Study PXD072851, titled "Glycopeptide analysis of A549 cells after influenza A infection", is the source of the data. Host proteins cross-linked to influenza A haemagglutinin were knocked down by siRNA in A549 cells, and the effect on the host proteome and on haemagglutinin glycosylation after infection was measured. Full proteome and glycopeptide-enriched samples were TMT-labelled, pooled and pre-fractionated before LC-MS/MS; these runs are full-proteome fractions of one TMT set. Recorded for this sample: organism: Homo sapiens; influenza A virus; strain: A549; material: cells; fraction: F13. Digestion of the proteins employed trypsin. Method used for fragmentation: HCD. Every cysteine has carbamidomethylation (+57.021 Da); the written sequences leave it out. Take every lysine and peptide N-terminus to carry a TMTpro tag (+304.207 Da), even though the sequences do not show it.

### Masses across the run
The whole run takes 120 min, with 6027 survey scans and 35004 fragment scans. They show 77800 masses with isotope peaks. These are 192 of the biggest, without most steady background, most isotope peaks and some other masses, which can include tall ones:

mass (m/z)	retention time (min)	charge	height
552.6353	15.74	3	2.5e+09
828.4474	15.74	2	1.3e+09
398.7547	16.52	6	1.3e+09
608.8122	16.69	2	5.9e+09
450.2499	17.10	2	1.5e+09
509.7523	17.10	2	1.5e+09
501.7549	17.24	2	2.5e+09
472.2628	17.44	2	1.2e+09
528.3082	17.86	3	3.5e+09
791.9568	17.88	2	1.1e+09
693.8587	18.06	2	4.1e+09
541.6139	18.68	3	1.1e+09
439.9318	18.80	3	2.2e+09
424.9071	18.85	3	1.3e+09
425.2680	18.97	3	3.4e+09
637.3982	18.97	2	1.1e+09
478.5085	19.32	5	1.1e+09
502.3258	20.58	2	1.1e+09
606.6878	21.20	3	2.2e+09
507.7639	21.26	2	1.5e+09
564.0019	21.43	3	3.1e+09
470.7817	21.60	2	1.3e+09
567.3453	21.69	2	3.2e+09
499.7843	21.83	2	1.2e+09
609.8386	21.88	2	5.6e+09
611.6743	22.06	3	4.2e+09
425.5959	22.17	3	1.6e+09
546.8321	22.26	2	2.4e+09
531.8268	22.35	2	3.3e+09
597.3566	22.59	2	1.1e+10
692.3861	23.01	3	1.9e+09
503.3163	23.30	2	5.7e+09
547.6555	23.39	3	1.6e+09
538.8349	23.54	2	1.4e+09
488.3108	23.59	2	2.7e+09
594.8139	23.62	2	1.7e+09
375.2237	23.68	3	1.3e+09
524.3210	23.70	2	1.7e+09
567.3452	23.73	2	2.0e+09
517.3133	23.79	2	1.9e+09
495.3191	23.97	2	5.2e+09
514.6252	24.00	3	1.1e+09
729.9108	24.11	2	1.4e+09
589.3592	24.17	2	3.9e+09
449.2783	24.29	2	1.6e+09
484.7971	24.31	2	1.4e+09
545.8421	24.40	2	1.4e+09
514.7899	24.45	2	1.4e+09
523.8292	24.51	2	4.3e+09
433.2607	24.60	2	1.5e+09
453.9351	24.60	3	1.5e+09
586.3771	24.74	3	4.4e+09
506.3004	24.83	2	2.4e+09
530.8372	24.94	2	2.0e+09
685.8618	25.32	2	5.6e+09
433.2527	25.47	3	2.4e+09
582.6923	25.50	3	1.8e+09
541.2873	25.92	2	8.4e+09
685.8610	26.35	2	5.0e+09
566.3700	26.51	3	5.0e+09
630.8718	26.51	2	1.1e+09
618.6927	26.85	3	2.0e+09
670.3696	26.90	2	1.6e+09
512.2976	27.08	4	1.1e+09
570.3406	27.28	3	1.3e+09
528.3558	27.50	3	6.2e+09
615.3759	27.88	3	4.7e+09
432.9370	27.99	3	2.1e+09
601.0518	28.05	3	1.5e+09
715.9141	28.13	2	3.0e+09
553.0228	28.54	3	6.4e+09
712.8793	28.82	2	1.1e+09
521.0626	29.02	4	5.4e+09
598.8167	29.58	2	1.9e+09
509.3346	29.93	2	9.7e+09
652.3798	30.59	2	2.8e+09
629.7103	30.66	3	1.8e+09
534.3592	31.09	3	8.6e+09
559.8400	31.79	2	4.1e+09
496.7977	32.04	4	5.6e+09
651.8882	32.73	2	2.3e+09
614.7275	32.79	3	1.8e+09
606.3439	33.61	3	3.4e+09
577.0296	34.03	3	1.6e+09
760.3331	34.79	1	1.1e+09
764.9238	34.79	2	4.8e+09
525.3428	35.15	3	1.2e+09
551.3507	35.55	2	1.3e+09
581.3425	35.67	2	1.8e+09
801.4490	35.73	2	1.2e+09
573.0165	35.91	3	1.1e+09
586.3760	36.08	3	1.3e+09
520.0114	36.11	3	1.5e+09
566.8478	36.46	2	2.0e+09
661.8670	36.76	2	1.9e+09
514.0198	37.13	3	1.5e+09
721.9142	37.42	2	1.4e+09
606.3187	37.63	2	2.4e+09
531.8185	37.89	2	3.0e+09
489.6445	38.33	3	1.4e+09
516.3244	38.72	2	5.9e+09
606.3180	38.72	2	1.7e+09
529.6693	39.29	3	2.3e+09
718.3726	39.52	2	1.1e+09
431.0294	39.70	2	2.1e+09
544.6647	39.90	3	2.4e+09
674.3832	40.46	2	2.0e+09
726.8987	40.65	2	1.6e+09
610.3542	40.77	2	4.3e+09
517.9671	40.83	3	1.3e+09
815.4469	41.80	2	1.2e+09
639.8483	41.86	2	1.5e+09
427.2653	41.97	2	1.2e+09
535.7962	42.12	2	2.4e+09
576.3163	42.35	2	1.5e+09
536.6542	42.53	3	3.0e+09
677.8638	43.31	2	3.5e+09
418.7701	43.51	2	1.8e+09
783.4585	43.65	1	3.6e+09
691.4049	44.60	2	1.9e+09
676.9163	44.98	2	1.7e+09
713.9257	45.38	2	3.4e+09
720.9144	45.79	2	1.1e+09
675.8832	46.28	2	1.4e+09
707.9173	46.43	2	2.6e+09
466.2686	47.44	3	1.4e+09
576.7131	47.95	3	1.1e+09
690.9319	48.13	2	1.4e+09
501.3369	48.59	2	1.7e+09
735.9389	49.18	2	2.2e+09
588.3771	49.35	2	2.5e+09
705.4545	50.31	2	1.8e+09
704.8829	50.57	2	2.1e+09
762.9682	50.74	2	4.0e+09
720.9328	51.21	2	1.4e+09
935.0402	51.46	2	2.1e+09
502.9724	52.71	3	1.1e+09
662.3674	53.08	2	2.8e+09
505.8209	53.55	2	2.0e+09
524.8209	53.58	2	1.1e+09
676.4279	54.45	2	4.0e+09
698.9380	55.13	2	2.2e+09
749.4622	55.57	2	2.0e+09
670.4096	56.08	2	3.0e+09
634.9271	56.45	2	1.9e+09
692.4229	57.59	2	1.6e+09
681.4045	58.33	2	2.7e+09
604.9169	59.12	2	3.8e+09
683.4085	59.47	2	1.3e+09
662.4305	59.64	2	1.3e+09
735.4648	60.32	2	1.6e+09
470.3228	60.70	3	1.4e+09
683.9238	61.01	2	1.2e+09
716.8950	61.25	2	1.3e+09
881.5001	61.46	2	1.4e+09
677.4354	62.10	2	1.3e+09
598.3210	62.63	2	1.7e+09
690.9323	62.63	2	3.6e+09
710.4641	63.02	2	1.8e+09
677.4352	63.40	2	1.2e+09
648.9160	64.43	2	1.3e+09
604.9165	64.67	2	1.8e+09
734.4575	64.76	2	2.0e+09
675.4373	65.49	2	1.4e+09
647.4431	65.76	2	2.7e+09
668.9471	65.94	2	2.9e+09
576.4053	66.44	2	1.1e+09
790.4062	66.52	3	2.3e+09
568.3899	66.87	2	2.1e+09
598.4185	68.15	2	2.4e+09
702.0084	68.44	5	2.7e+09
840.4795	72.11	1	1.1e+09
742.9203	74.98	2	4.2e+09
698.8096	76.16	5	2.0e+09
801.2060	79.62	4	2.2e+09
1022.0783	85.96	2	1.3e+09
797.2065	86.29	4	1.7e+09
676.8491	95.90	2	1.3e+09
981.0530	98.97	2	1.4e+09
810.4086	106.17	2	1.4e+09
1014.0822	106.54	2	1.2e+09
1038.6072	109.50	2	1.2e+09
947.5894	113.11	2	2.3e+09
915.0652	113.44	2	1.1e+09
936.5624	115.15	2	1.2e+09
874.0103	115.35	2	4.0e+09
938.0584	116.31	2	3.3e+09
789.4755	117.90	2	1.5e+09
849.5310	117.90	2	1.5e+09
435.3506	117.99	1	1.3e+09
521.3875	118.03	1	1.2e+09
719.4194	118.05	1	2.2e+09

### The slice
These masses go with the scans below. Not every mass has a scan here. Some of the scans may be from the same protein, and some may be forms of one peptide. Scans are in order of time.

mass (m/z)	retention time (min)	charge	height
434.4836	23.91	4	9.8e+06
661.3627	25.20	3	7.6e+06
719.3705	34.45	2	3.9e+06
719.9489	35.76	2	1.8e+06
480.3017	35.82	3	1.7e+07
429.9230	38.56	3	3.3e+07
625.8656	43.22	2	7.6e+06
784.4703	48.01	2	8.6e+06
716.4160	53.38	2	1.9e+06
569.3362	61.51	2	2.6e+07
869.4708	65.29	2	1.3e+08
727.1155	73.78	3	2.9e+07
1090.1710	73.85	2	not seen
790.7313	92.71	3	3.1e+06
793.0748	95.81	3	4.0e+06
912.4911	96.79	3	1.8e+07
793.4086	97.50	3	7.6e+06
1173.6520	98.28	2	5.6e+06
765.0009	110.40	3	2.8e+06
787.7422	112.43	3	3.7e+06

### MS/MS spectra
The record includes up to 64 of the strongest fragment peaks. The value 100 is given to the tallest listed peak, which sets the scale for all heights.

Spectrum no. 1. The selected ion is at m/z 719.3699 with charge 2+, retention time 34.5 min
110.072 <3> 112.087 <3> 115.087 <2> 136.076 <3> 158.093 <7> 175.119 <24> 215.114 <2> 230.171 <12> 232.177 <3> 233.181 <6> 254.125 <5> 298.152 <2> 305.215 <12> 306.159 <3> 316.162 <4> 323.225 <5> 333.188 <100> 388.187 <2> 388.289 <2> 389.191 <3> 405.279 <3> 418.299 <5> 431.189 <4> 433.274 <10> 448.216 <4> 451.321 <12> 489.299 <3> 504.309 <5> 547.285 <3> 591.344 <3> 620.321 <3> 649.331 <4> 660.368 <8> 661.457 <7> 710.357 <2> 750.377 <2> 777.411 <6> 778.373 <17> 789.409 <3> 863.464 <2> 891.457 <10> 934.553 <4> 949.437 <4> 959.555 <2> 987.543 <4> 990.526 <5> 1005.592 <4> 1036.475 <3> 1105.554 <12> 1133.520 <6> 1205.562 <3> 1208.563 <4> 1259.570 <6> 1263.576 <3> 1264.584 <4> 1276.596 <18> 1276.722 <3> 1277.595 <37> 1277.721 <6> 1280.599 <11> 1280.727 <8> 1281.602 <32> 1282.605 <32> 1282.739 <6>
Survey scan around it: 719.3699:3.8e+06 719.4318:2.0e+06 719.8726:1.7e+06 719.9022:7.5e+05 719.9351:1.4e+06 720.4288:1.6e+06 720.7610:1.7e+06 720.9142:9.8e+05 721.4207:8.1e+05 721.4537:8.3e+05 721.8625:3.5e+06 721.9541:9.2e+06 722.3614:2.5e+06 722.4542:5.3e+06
Labelled peaks:
m/z 112.087: imm R-NH3
m/z 158.093: y1-NH3
m/z 175.119: y1
m/z 305.215: whole tag
m/z 316.162: y3-NH3
m/z 333.188: y3
m/z 431.189: y4-NH3
m/z 448.216: y4
m/z 489.299: b2
m/z 547.285: y5
m/z 649.331: b3
m/z 660.368: y6
m/z 750.377: a4
m/z 778.373: b4
m/z 789.409: y7
m/z 863.464: a5
m/z 891.457: b5
m/z 949.437: y8
m/z 990.526: b6
m/z 1036.475: y9
m/z 1105.554: b7
Candidate sequences:
1. PSCEIVDGTR: 99%

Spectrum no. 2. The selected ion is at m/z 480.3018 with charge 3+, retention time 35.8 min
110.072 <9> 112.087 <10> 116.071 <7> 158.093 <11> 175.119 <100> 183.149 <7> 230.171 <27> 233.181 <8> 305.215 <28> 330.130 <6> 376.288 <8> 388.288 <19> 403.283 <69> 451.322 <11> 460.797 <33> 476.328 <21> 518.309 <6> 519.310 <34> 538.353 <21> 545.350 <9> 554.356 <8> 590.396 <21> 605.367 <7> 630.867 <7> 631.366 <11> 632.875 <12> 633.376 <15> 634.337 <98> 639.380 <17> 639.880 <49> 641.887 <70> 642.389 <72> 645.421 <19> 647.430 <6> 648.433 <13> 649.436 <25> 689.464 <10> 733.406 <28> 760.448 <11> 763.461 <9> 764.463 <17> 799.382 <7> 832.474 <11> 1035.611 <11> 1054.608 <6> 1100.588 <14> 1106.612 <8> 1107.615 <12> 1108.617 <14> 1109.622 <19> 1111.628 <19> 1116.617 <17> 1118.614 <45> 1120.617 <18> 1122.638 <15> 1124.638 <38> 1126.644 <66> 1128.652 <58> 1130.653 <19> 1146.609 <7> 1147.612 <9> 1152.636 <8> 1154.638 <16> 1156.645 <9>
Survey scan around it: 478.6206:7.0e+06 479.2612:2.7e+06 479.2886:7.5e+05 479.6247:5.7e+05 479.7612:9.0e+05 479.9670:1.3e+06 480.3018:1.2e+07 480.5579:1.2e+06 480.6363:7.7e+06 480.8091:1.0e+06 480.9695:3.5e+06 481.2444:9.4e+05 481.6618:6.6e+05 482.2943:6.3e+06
Labelled peaks:
m/z 112.087: imm R-NH3
m/z 158.093: y1-NH3
m/z 175.119: y1
m/z 305.215: whole tag
m/z 330.130: DDV internal
m/z 376.288: a1
m/z 403.283: y4++
m/z 460.797: y5++
m/z 518.309: y6++
m/z 519.310: b2
m/z 590.396: y2-NH3
m/z 634.337: b3
m/z 689.464: y3-NH3
m/z 733.406: b4
m/z 832.474: b5
m/z 1035.611: y6
Candidate sequences:
1. VDDVVKR: 99%

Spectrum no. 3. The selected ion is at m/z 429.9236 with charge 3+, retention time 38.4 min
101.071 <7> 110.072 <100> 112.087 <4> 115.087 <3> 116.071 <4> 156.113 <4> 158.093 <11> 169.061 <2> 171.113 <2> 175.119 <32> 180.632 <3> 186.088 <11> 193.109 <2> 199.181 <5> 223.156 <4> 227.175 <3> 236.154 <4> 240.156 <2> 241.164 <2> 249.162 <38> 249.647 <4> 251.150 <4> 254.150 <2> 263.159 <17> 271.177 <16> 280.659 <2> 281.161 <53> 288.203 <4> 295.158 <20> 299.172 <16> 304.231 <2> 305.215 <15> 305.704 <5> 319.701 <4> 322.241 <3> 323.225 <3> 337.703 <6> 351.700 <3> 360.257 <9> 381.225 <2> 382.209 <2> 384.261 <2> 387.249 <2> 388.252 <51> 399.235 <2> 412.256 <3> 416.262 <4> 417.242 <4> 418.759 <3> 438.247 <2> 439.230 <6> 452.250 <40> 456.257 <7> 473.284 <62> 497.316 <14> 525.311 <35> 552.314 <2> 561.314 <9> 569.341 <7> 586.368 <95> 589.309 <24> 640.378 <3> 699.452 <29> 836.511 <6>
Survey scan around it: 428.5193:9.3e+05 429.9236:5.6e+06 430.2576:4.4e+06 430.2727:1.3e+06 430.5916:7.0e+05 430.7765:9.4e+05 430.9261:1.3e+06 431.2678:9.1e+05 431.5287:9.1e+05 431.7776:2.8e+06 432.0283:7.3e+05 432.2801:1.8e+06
Labelled peaks:
m/z 101.071: imm Q
m/z 110.072: imm H
m/z 112.087: imm R-NH3
m/z 158.093: y1-NH3
m/z 171.113: LG internal
m/z 175.119: y1
m/z 186.088: GQ internal
m/z 199.181: LL-CO internal
m/z 223.156: HL-CO internal
m/z 227.175: LL internal
m/z 251.150: HL internal
m/z 271.177: y2-NH3
m/z 288.203: y2
m/z 295.158: b2++
m/z 299.172: LGQ internal
m/z 305.215: whole tag
m/z 351.700: b3++
m/z 399.235: y3-NH3
m/z 412.256: LLGQ internal
m/z 416.262: y3
m/z 418.759: y7++
m/z 452.250: b1
m/z 456.257: y4-NH3
m/z 473.284: y4
m/z 525.311: b2-CH4SO
m/z 561.314: a2
m/z 569.341: y5-NH3
m/z 586.368: y5
m/z 589.309: b2
m/z 699.452: y6
m/z 836.511: y7
Candidate sequences:
1. M[+15.9949]HLLGQLR: 99%

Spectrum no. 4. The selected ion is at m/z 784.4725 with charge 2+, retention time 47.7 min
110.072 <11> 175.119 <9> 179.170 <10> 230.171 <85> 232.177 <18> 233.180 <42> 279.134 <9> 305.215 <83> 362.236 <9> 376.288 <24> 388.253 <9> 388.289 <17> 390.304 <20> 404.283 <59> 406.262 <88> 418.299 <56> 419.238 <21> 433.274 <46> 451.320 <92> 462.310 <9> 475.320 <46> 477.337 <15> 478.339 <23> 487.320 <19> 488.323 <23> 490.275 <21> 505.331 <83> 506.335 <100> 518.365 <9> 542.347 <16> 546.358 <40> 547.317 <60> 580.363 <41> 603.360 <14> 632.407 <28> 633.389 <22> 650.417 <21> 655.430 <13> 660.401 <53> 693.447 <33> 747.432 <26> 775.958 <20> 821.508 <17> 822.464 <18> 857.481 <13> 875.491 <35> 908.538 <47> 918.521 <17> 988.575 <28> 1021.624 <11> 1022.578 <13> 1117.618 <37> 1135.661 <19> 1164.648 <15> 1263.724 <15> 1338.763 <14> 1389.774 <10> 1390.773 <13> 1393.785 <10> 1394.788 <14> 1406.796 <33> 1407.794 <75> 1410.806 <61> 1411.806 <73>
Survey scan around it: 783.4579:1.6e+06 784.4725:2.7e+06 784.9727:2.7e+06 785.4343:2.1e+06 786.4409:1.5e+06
Labelled peaks:
m/z 305.215: whole tag
m/z 376.288: a1
m/z 404.283: b1
m/z 451.320: y1
m/z 475.320: b2
m/z 518.365: a3
m/z 546.358: b3
m/z 547.317: y8++
m/z 632.407: y3-H2O
m/z 633.389: b4
m/z 650.417: y3
m/z 775.958: p-NH3++
m/z 822.464: y5
m/z 918.521: b7
m/z 1022.578: y7
m/z 1117.618: b9
m/z 1164.648: y9
Candidate sequences:
1. VAASIGN[+0.9840]AQK: 60%
2. VAASIGNAQ[+0.9840]K: 25%
3. something else: 15%
The peaks do not settle the modification site.
Likely also present: QNISQLEK, 2+, precursor 784.47. Ions: y2 580.363, b3 660.401, y3 693.447, b4 747.432, y4 821.508, b5 875.491, y5 908.538, b6 988.575, y6 1021.624, y7 1135.661

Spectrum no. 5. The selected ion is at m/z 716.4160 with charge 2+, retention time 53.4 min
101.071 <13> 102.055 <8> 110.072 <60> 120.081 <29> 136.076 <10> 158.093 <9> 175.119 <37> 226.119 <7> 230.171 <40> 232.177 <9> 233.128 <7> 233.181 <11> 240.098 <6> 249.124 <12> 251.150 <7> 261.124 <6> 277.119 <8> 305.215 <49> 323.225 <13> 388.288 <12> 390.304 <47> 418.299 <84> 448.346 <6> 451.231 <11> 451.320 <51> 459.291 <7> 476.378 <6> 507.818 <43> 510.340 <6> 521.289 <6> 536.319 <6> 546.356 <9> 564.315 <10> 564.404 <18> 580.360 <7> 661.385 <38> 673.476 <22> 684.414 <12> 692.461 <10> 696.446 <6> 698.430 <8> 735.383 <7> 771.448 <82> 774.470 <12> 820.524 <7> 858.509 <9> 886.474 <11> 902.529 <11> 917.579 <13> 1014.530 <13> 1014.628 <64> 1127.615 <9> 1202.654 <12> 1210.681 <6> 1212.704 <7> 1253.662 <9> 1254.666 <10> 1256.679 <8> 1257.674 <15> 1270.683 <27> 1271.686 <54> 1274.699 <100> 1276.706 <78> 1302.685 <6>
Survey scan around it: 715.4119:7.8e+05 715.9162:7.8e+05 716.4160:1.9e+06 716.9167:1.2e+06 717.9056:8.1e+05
Labelled peaks:
m/z 101.071: imm Q
m/z 158.093: y1-NH3
m/z 175.119: y1
m/z 305.215: whole tag
m/z 390.304: a1
m/z 418.299: b1
m/z 546.356: b2
m/z 661.385: b3
m/z 771.448: y6
m/z 774.470: b4
m/z 886.474: y7
m/z 902.529: b5
m/z 1014.530: y8
Candidate sequences:
1. LQDLQQQVR: 99%

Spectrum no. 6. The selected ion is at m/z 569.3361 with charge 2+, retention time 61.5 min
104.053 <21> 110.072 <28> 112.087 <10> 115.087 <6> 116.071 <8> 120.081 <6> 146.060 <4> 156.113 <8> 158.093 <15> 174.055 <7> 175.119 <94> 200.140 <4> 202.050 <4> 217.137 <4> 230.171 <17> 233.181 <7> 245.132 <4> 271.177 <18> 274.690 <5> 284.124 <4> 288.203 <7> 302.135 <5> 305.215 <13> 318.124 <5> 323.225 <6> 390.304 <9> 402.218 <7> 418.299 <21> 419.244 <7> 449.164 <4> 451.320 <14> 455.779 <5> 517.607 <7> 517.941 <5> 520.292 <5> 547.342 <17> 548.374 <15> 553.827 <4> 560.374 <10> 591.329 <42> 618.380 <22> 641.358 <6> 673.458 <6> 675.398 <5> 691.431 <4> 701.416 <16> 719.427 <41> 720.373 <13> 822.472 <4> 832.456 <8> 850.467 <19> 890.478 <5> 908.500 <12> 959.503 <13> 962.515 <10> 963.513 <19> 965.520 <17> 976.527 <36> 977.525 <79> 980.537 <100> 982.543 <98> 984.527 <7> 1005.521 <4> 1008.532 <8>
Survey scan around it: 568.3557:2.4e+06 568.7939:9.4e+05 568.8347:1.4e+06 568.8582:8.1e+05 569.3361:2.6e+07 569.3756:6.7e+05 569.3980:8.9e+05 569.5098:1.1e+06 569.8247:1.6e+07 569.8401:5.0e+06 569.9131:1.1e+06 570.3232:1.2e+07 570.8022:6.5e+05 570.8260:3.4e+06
Labelled peaks:
m/z 104.053: imm M
m/z 112.087: imm R-NH3
m/z 158.093: y1-NH3
m/z 175.119: y1
m/z 271.177: y2-NH3
m/z 284.124: EAT-H2O internal
m/z 288.203: y2
m/z 302.135: EAT internal
m/z 305.215: whole tag
m/z 390.304: a1
m/z 402.218: y3-NH3
m/z 418.299: b1
m/z 419.244: y3
m/z 520.292: y4
m/z 547.342: b2
m/z 591.329: y5
m/z 618.380: b3
m/z 691.431: a4
m/z 701.416: b4-H2O
m/z 719.427: b4
m/z 720.373: y6
m/z 822.472: a5
m/z 832.456: b5-H2O
m/z 850.467: b5
Candidate sequences:
1. LEATMLR: 99%

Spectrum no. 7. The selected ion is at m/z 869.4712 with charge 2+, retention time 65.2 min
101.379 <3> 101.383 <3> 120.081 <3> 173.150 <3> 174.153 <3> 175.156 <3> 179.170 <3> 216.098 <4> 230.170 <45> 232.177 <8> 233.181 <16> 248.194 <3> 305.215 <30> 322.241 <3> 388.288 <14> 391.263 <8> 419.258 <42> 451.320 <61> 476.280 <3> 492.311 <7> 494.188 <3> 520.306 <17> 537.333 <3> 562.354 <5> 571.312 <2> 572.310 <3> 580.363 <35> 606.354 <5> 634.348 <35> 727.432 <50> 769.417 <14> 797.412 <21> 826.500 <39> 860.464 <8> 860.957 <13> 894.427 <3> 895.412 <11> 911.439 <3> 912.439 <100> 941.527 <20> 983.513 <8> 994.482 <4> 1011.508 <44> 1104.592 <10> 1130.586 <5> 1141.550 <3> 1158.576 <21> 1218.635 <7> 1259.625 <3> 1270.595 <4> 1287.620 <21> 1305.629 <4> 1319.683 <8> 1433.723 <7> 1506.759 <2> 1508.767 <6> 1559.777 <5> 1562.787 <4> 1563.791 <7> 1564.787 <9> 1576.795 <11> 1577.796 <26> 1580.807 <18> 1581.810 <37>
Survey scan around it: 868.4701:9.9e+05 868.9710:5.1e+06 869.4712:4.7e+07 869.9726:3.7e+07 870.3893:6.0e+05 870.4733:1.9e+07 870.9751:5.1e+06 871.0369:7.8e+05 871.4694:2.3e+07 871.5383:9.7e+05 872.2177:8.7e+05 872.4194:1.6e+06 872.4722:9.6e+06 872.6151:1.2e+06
Labelled peaks:
m/z 120.081: imm F
m/z 216.098: TN internal
m/z 305.215: whole tag
m/z 391.263: a1
m/z 419.258: b1
m/z 451.320: y1
m/z 492.311: a2
m/z 494.188: TNYD internal
m/z 520.306: b2
m/z 562.354: y2-H2O
m/z 580.363: y2
m/z 606.354: a3
m/z 634.348: b3
m/z 727.432: y3
m/z 769.417: a4
m/z 797.412: b4
m/z 826.500: y4
m/z 860.464: p-H2O++
m/z 860.957: p-NH3++
m/z 894.427: b5-H2O
m/z 895.412: b5-NH3
m/z 912.439: b5
m/z 941.527: y5
m/z 983.513: a6
m/z 994.482: b6-NH3
m/z 1011.508: b6
m/z 1104.592: y6
m/z 1130.586: a7
m/z 1141.550: b7-NH3
m/z 1158.576: b7
m/z 1218.635: y7
m/z 1259.625: a8
m/z 1270.595: b8-NH3
m/z 1287.620: b8
m/z 1319.683: y8
Candidate sequences:
1. NTNYDVFEK: 99%

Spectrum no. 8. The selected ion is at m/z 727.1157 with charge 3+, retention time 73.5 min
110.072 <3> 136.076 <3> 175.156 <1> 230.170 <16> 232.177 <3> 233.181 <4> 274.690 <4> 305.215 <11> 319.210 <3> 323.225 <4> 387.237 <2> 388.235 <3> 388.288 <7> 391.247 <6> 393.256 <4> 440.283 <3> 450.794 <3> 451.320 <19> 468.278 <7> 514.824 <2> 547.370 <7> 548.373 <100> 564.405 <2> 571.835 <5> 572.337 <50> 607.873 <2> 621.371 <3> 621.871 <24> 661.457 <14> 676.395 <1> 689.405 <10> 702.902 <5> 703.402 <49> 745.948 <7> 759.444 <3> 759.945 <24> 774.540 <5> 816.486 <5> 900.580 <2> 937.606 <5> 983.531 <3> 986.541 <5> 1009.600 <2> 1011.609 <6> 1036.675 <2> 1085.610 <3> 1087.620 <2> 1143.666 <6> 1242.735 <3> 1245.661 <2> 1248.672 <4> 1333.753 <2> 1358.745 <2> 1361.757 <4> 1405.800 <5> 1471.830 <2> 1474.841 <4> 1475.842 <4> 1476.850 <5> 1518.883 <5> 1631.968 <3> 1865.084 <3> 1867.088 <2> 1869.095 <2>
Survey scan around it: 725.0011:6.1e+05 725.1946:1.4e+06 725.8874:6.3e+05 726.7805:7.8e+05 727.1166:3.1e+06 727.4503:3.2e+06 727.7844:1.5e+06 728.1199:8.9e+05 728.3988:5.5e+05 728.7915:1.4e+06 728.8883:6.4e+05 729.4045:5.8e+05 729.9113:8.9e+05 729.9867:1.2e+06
Labelled peaks:
m/z 136.076: imm Y
m/z 274.690: y2++
m/z 305.215: whole tag
m/z 440.283: a1
m/z 450.794: b2++
m/z 451.320: y1
m/z 468.278: b1
m/z 514.824: b3++
m/z 548.373: y2
m/z 572.337: b4++
m/z 621.871: b5++
m/z 661.457: y3
m/z 676.395: KQD internal
m/z 703.402: b6++
m/z 759.945: b7++
m/z 774.540: y4
m/z 816.486: b8++
m/z 900.580: b2
m/z 937.606: y5
m/z 1011.609: b3-NH3
m/z 1036.675: y6
m/z 1143.666: b4
m/z 1242.735: b5
m/z 1405.800: b6
m/z 1518.883: b7
m/z 1631.968: b8
Candidate sequences:
1. YKQDVYLLPK: 99%

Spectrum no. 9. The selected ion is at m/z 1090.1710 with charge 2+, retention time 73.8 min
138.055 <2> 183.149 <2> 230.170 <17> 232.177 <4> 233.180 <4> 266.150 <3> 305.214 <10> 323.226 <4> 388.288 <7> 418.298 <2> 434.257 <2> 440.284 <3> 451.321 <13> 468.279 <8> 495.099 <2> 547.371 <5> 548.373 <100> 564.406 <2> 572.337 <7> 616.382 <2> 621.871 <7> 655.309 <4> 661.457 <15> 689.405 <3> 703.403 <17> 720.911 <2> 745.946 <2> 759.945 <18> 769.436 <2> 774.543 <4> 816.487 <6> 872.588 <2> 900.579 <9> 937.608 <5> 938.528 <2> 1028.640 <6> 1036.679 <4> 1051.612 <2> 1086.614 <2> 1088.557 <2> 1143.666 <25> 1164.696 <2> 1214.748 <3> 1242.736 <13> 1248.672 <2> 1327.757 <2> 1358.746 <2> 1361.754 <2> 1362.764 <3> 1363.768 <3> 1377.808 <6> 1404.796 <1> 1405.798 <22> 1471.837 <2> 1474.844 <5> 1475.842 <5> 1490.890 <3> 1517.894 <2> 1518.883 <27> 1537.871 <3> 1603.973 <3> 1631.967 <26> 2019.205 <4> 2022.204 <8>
The same neutral mass as scan 8, at another charge and at about the same time. The peaks in common include that scan's b8, b8++, y1, y2, y3, y4, y5 and y6.
Labelled peaks:
m/z 305.214: whole tag
m/z 440.284: a1
m/z 451.321: y1
m/z 468.279: b1
m/z 548.373: y2
m/z 621.871: b5++
m/z 661.457: y3
m/z 703.403: b6++
m/z 759.945: b7++
m/z 774.543: y4
m/z 816.487: b8++
m/z 872.588: a2
m/z 900.579: b2
m/z 937.608: y5
m/z 1028.640: b3
m/z 1036.679: y6
m/z 1143.666: b4
m/z 1214.748: a5
m/z 1242.736: b5
m/z 1377.808: a6
m/z 1405.798: b6
m/z 1490.890: a7
m/z 1518.883: b7
m/z 1603.973: a8
m/z 1631.967: b8
Candidate sequences:
1. YKQDVYLLPK: 99%

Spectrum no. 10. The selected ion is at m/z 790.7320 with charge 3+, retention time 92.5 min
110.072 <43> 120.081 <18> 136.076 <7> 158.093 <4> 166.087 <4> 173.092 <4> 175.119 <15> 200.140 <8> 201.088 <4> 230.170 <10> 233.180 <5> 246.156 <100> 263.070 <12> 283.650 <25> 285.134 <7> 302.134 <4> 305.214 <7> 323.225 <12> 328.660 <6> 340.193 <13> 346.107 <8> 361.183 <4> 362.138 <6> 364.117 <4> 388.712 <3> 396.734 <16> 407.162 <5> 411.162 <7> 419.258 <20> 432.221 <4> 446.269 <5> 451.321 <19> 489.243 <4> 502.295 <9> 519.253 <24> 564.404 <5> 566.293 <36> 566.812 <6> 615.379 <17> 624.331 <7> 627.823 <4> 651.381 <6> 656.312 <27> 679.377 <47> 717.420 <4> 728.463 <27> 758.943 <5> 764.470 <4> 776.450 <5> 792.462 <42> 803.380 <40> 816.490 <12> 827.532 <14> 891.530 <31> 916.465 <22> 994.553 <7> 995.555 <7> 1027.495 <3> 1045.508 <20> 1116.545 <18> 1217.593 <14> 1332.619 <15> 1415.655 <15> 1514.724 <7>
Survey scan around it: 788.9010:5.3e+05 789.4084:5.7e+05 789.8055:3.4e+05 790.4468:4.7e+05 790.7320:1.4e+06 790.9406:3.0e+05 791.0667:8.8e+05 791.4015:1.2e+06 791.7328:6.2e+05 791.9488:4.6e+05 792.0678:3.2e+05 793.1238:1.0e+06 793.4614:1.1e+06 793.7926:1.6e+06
Labelled peaks:
m/z 110.072: imm H
m/z 120.081: imm F
m/z 158.093: y1-NH3
m/z 173.092: TA internal
m/z 175.119: y1
m/z 201.088: AE internal
m/z 246.156: y2
m/z 263.070: M[+15.9949]D internal
m/z 285.134: FH internal
m/z 302.134: TAE internal
m/z 305.214: whole tag
m/z 328.660: y6++
m/z 346.107: M[+15.9949]DT-H2O internal
m/z 361.183: y3
m/z 362.138: VM[+15.9949]D internal
m/z 364.117: M[+15.9949]DT internal
m/z 411.162: HSAD internal
m/z 419.258: b1
m/z 432.221: y4
m/z 502.295: b2-CH4SO
m/z 519.253: y5
m/z 566.293: b2
m/z 615.379: b3-CH4SO
m/z 651.381: a3
m/z 656.312: y6
m/z 679.377: b3
m/z 728.463: b4-CH4SO
m/z 764.470: a4
m/z 792.462: b4
m/z 803.380: y7
m/z 827.532: b5-CH4SO
m/z 891.530: b5
m/z 916.465: y8
m/z 1027.495: y9-H2O
m/z 1045.508: y9
m/z 1116.545: y10
m/z 1217.593: y11
m/z 1332.619: y12
m/z 1415.655: y13-CH4SO
m/z 1514.724: y14-CH4SO
Candidate sequences:
1. NM[+15.9949]LLVM[+15.9949]DTAEIFHSADAR: 99%

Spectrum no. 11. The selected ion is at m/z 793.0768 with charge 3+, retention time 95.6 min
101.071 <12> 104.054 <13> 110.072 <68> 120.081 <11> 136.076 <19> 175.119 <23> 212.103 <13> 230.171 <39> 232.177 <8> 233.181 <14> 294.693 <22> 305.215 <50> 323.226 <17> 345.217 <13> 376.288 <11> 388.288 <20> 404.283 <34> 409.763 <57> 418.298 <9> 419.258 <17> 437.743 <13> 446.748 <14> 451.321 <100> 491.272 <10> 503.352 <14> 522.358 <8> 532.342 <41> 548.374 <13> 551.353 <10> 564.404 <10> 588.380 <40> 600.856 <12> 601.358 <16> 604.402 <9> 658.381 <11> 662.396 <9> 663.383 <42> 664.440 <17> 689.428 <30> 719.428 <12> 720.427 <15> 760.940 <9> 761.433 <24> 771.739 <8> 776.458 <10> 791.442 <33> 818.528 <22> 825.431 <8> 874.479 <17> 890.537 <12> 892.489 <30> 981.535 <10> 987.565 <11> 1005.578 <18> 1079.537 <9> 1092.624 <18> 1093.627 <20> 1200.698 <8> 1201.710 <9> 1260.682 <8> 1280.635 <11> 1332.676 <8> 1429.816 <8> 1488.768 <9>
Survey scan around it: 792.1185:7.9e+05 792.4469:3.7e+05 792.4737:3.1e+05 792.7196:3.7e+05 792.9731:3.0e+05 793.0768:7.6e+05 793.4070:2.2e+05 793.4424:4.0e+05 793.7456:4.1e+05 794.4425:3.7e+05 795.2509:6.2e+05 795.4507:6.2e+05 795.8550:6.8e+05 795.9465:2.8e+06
Labelled peaks:
m/z 101.071: imm Q
m/z 104.054: imm M
m/z 110.072: imm H
m/z 136.076: imm Y
m/z 294.693: y2++
m/z 305.215: whole tag
m/z 345.217: y3++
m/z 419.258: b1
m/z 451.321: y1
m/z 491.272: y5++
m/z 532.342: b2
m/z 588.380: y2
m/z 663.383: b3
m/z 689.428: y3
m/z 771.739: p-CH4SO+++
m/z 791.442: b4
m/z 874.479: b5-H2O
m/z 892.489: b5
m/z 981.535: y5
m/z 987.565: b6-H2O
m/z 1005.578: b6
m/z 1079.537: y6-NH3
m/z 1332.676: b9-CH4SO
Candidate sequences:
1. NLMQTLM[+15.9949]EDYETHK: 99%

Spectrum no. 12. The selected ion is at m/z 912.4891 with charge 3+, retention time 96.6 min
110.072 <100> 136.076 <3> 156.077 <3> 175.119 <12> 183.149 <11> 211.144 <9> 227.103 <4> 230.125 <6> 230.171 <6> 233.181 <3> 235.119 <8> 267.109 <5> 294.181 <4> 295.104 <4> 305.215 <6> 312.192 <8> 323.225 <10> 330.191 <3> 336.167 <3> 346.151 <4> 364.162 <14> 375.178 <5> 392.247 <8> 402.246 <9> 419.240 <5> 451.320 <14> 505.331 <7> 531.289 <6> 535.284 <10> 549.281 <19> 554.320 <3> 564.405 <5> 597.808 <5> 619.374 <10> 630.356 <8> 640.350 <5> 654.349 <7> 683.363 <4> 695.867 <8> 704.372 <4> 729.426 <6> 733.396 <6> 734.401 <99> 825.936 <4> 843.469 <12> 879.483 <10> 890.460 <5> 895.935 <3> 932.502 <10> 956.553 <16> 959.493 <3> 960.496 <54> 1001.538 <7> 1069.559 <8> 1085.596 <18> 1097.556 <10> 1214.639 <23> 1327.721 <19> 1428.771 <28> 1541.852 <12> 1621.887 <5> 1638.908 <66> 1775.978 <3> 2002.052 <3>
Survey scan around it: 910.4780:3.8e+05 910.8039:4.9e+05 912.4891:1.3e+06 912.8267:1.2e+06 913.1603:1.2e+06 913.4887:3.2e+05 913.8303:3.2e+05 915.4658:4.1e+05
Labelled peaks:
m/z 110.072: imm H
m/z 175.119: y1
m/z 183.149: PL-CO internal
m/z 211.144: PL internal
m/z 227.103: PE internal
m/z 235.119: HP internal
m/z 267.109: EH internal
m/z 294.181: PLT-H2O internal
m/z 305.215: whole tag
m/z 312.192: PLT internal
m/z 346.151: PEH-H2O internal
m/z 364.162: PEH internal
m/z 392.247: b1
m/z 402.246: y3
m/z 505.331: b2
m/z 531.289: y4
m/z 549.281: b7++
m/z 554.320: PLTLE internal
m/z 597.808: b8++
m/z 619.374: b3
m/z 630.356: y5
m/z 654.349: b9++
m/z 683.363: PLTLEE internal
m/z 695.867: b10-H2O++
m/z 729.426: y6
m/z 734.401: b4
m/z 825.936: b12++
m/z 843.469: y7
m/z 879.483: y15-H2O++
m/z 890.460: b13++
m/z 932.502: a6
m/z 956.553: y8
m/z 960.496: b6
m/z 1001.538: y17++
m/z 1069.559: a7
m/z 1085.596: y9
m/z 1097.556: b7
m/z 1214.639: y10
m/z 1327.721: y11
m/z 1428.771: y12
m/z 1541.852: y13
m/z 1621.887: y14-NH3
m/z 1638.908: y14
m/z 1775.978: y15
m/z 2002.052: y17
Candidate sequences:
1. SINDPEHPLTLEELNVVEQVR: 99%

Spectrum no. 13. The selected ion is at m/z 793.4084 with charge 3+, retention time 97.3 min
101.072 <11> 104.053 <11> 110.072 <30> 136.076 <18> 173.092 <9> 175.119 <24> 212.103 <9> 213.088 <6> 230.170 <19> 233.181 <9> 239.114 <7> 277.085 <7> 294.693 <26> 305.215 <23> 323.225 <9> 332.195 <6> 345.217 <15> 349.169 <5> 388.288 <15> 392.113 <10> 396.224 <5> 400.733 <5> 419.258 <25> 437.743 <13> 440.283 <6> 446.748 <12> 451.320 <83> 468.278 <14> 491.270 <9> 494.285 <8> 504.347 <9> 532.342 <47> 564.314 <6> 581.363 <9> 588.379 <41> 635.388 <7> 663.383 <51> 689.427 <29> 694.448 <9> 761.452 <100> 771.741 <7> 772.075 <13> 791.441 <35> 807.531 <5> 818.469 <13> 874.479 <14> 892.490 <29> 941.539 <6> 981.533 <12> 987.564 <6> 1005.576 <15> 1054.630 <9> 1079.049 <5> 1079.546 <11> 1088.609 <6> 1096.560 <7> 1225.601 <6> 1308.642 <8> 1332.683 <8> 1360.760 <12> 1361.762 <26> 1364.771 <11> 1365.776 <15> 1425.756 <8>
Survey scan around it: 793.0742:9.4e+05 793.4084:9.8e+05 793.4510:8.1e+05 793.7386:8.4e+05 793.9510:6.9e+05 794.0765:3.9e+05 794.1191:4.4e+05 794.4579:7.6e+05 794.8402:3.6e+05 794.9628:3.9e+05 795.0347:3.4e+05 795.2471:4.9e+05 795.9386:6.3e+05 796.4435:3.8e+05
Labelled peaks:
m/z 101.072: imm Q
m/z 104.053: imm M
m/z 110.072: imm H
m/z 136.076: imm Y
m/z 239.114: TH internal
m/z 277.085: M[+15.9949]E internal
m/z 294.693: y2++
m/z 305.215: whole tag
m/z 345.217: y3++
m/z 392.113: M[+15.9949]ED internal
m/z 400.733: y4-H2O++
m/z 419.258: b1
m/z 451.320: y1
m/z 491.270: y5++
m/z 504.347: a2
m/z 532.342: b2
m/z 588.379: y2
m/z 635.388: a3
m/z 663.383: b3
m/z 689.427: y3
m/z 771.741: p-CH4SO+++
m/z 772.075: p-CH4SO+++ 13C
m/z 791.441: b4
m/z 818.469: y4
m/z 874.479: b5-H2O
m/z 892.490: b5
m/z 981.533: y5
m/z 987.564: b6-H2O
m/z 1005.576: b6
m/z 1088.609: b7-CH4SO
m/z 1096.560: y6
m/z 1225.601: y7
m/z 1308.642: y8-CH4SO
m/z 1332.683: b9-CH4SO
Candidate sequences:
1. NLMQTLM[+15.9949]EDYETHK isolated at M+1: 99%

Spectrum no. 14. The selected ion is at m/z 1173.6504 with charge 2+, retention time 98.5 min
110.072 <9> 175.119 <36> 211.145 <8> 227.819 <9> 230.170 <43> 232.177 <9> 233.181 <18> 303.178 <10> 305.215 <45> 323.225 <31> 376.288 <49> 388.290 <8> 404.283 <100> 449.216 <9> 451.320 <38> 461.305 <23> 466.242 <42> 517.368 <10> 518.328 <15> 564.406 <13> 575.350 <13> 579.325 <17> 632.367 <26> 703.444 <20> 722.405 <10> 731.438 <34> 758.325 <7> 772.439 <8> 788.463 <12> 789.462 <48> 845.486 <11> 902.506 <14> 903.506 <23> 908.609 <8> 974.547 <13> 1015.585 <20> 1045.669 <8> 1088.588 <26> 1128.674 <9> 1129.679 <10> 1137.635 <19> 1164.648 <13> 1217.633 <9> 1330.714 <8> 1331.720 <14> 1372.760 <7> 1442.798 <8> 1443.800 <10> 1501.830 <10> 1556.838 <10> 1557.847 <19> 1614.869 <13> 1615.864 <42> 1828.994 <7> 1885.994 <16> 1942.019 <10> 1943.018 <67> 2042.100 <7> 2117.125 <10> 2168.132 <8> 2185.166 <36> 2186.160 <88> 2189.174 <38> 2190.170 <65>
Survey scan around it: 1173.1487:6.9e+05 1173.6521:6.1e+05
Labelled peaks:
m/z 175.119: y1
m/z 211.145: PL internal
m/z 303.178: y2
m/z 305.215: whole tag
m/z 376.288: a1
m/z 404.283: b1
m/z 449.216: y3-NH3
m/z 461.305: b2
m/z 466.242: y3
m/z 518.328: b3
m/z 575.350: b4
m/z 579.325: y4
m/z 632.367: b5
m/z 703.444: a6
m/z 722.405: y12++
m/z 731.438: b6
m/z 772.439: y6-NH3
m/z 788.463: b7
m/z 789.462: y6
m/z 845.486: b8
m/z 902.506: b9
m/z 903.506: y7
m/z 974.547: y8
m/z 1015.585: b10
m/z 1088.588: y9
m/z 1128.674: b11
m/z 1129.679: b11 13C
m/z 1164.648: p-NH3++
m/z 1217.633: y10
m/z 1330.714: y11
m/z 1331.720: y11 13C
m/z 1442.798: b14
m/z 1443.800: y12
m/z 1556.838: b15
m/z 1557.847: y14
m/z 1614.869: y15
m/z 1615.864: y15 13C
m/z 1942.019: y20
m/z 1943.018: y20 13C
Candidate sequences:
1. VGGGGVGGGLLENANPLIYQR isolated at M+1: 99%

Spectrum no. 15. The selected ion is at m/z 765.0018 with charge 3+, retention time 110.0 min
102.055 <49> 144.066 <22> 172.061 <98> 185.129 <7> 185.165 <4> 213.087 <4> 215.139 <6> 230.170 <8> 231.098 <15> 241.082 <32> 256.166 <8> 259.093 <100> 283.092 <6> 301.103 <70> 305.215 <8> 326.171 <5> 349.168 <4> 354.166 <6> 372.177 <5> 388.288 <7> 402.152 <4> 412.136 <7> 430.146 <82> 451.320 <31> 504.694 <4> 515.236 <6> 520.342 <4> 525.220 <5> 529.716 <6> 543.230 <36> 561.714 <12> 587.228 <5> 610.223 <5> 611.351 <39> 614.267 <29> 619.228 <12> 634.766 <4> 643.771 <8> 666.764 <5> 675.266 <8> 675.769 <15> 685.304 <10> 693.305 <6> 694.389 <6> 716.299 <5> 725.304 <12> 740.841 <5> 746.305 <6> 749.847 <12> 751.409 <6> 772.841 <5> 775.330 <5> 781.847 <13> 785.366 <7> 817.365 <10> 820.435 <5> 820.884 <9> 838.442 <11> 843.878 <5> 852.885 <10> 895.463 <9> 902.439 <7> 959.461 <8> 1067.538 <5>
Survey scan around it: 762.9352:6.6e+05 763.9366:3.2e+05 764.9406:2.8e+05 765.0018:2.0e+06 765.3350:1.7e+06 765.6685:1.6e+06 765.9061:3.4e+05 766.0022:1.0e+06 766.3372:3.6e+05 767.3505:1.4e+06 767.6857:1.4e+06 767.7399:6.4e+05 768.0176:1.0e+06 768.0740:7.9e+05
Labelled peaks: none made
Candidate sequences: unknown

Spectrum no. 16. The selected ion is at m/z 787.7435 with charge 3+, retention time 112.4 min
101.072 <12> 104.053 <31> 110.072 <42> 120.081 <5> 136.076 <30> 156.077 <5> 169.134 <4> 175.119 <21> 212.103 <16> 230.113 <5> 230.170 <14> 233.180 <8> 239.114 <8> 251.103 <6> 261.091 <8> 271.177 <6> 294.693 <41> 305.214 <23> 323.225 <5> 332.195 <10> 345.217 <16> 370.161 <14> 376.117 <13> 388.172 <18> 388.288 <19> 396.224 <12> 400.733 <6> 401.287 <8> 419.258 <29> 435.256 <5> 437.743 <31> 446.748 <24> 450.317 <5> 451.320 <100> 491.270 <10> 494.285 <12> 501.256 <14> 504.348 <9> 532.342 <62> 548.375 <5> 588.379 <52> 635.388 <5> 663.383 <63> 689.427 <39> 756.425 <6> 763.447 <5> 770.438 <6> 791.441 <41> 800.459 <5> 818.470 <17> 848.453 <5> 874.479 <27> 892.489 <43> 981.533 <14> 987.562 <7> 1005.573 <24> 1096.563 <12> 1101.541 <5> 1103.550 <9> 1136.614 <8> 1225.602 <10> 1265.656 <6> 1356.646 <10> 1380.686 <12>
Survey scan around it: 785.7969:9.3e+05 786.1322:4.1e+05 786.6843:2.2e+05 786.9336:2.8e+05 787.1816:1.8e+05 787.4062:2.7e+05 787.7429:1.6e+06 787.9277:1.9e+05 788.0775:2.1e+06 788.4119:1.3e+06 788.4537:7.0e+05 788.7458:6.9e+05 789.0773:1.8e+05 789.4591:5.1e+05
Compared with scan 11, the neutral mass is about 16.00 Da lighter. Recurring here: scan 11's b6, y1, y2, y2++, y3, y3++, y5 and y5++.
Labelled peaks:
m/z 101.072: imm Q
m/z 104.053: imm M
m/z 110.072: imm H
m/z 136.076: imm Y
m/z 212.103: QT-H2O internal
m/z 230.113: QT internal
m/z 239.114: TH internal
m/z 261.091: ME internal
m/z 294.693: y2++
m/z 305.214: whole tag
m/z 345.217: y3++
m/z 376.117: MED internal
m/z 400.733: y4-H2O++
m/z 419.258: b1
m/z 451.320: y1
m/z 491.270: y5++
m/z 504.348: a2
m/z 532.342: b2
m/z 588.379: y2
m/z 635.388: a3
m/z 663.383: b3
m/z 689.427: y3
m/z 763.447: a4
m/z 791.441: b4
m/z 800.459: y4-H2O
m/z 818.470: y4
m/z 874.479: b5-H2O
m/z 892.489: b5
m/z 981.533: y5
m/z 987.562: b6-H2O
m/z 1005.573: b6
m/z 1096.563: y6
m/z 1136.614: b7
m/z 1225.602: y7
m/z 1265.656: b8
m/z 1356.646: y8
m/z 1380.686: b9
Candidate sequences:
1. NLMQTLMEDYETHK: 99%

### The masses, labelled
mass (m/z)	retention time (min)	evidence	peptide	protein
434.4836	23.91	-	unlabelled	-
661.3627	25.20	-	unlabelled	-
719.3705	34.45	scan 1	PSCEIVDGTR	GBF1
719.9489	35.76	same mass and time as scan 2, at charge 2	VDDVVKR	MRPS15
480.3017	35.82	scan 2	VDDVVKR	MRPS15
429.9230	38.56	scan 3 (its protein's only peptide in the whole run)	M[+15.9949]HLLGQLR	OAS3 (rests on one peptide)
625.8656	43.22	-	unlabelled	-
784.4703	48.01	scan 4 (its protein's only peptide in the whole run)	VAASIGN[+0.9840]AQK (site uncertain)	PDLIM1 (rests on one peptide)
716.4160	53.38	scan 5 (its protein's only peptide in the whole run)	LQDLQQQVR	SMYD4 (rests on one peptide)
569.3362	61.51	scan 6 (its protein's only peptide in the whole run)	LEATMLR	TBL3 (rests on one peptide)
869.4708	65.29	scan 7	NTNYDVFEK	MRPS15
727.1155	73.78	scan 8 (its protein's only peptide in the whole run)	YKQDVYLLPK	AHCYL2 (or a close relative) (rests on one peptide)
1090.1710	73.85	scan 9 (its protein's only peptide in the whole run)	YKQDVYLLPK	AHCYL2 (or a close relative) (rests on one peptide)
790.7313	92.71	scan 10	NM[+15.9949]LLVM[+15.9949]DTAEIFHSADAR	GBF1
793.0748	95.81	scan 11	NLMQTLM[+15.9949]EDYETHK	PALM2AKAP2
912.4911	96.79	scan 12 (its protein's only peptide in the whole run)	SINDPEHPLTLEELNVVEQVR	CIAO2B (rests on one peptide)
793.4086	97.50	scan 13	NLMQTLM[+15.9949]EDYETHK isolated at M+1	PALM2AKAP2
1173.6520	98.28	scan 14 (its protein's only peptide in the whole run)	VGGGGVGGGLLENANPLIYQR isolated at M+1	CIAO2B (rests on one peptide)
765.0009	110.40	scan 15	unlabelled	-
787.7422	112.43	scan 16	NLMQTLMEDYETHK	PALM2AKAP2

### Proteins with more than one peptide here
- Scans 1 and 10: 2 peptides of Golgi-specific brefeldin A-resistance guanine nucleotide exchange factor 1 (GBF1, Q92538). These scans cover residues 612-621 and 1674-1691 of its 1860 residues.
- Scans 2 and 7: 2 peptides of Small ribosomal subunit protein uS15m (MRPS15, P82914). These scans cover residues 85-91 and 172-180 of its 257 residues.
- Scans 12 and 14: 2 peptides of Cytosolic iron-sulfur assembly component 2B (CIAO2B, Q9Y3D0). These scans cover residues 2-22 and 52-72 of its 163 residues.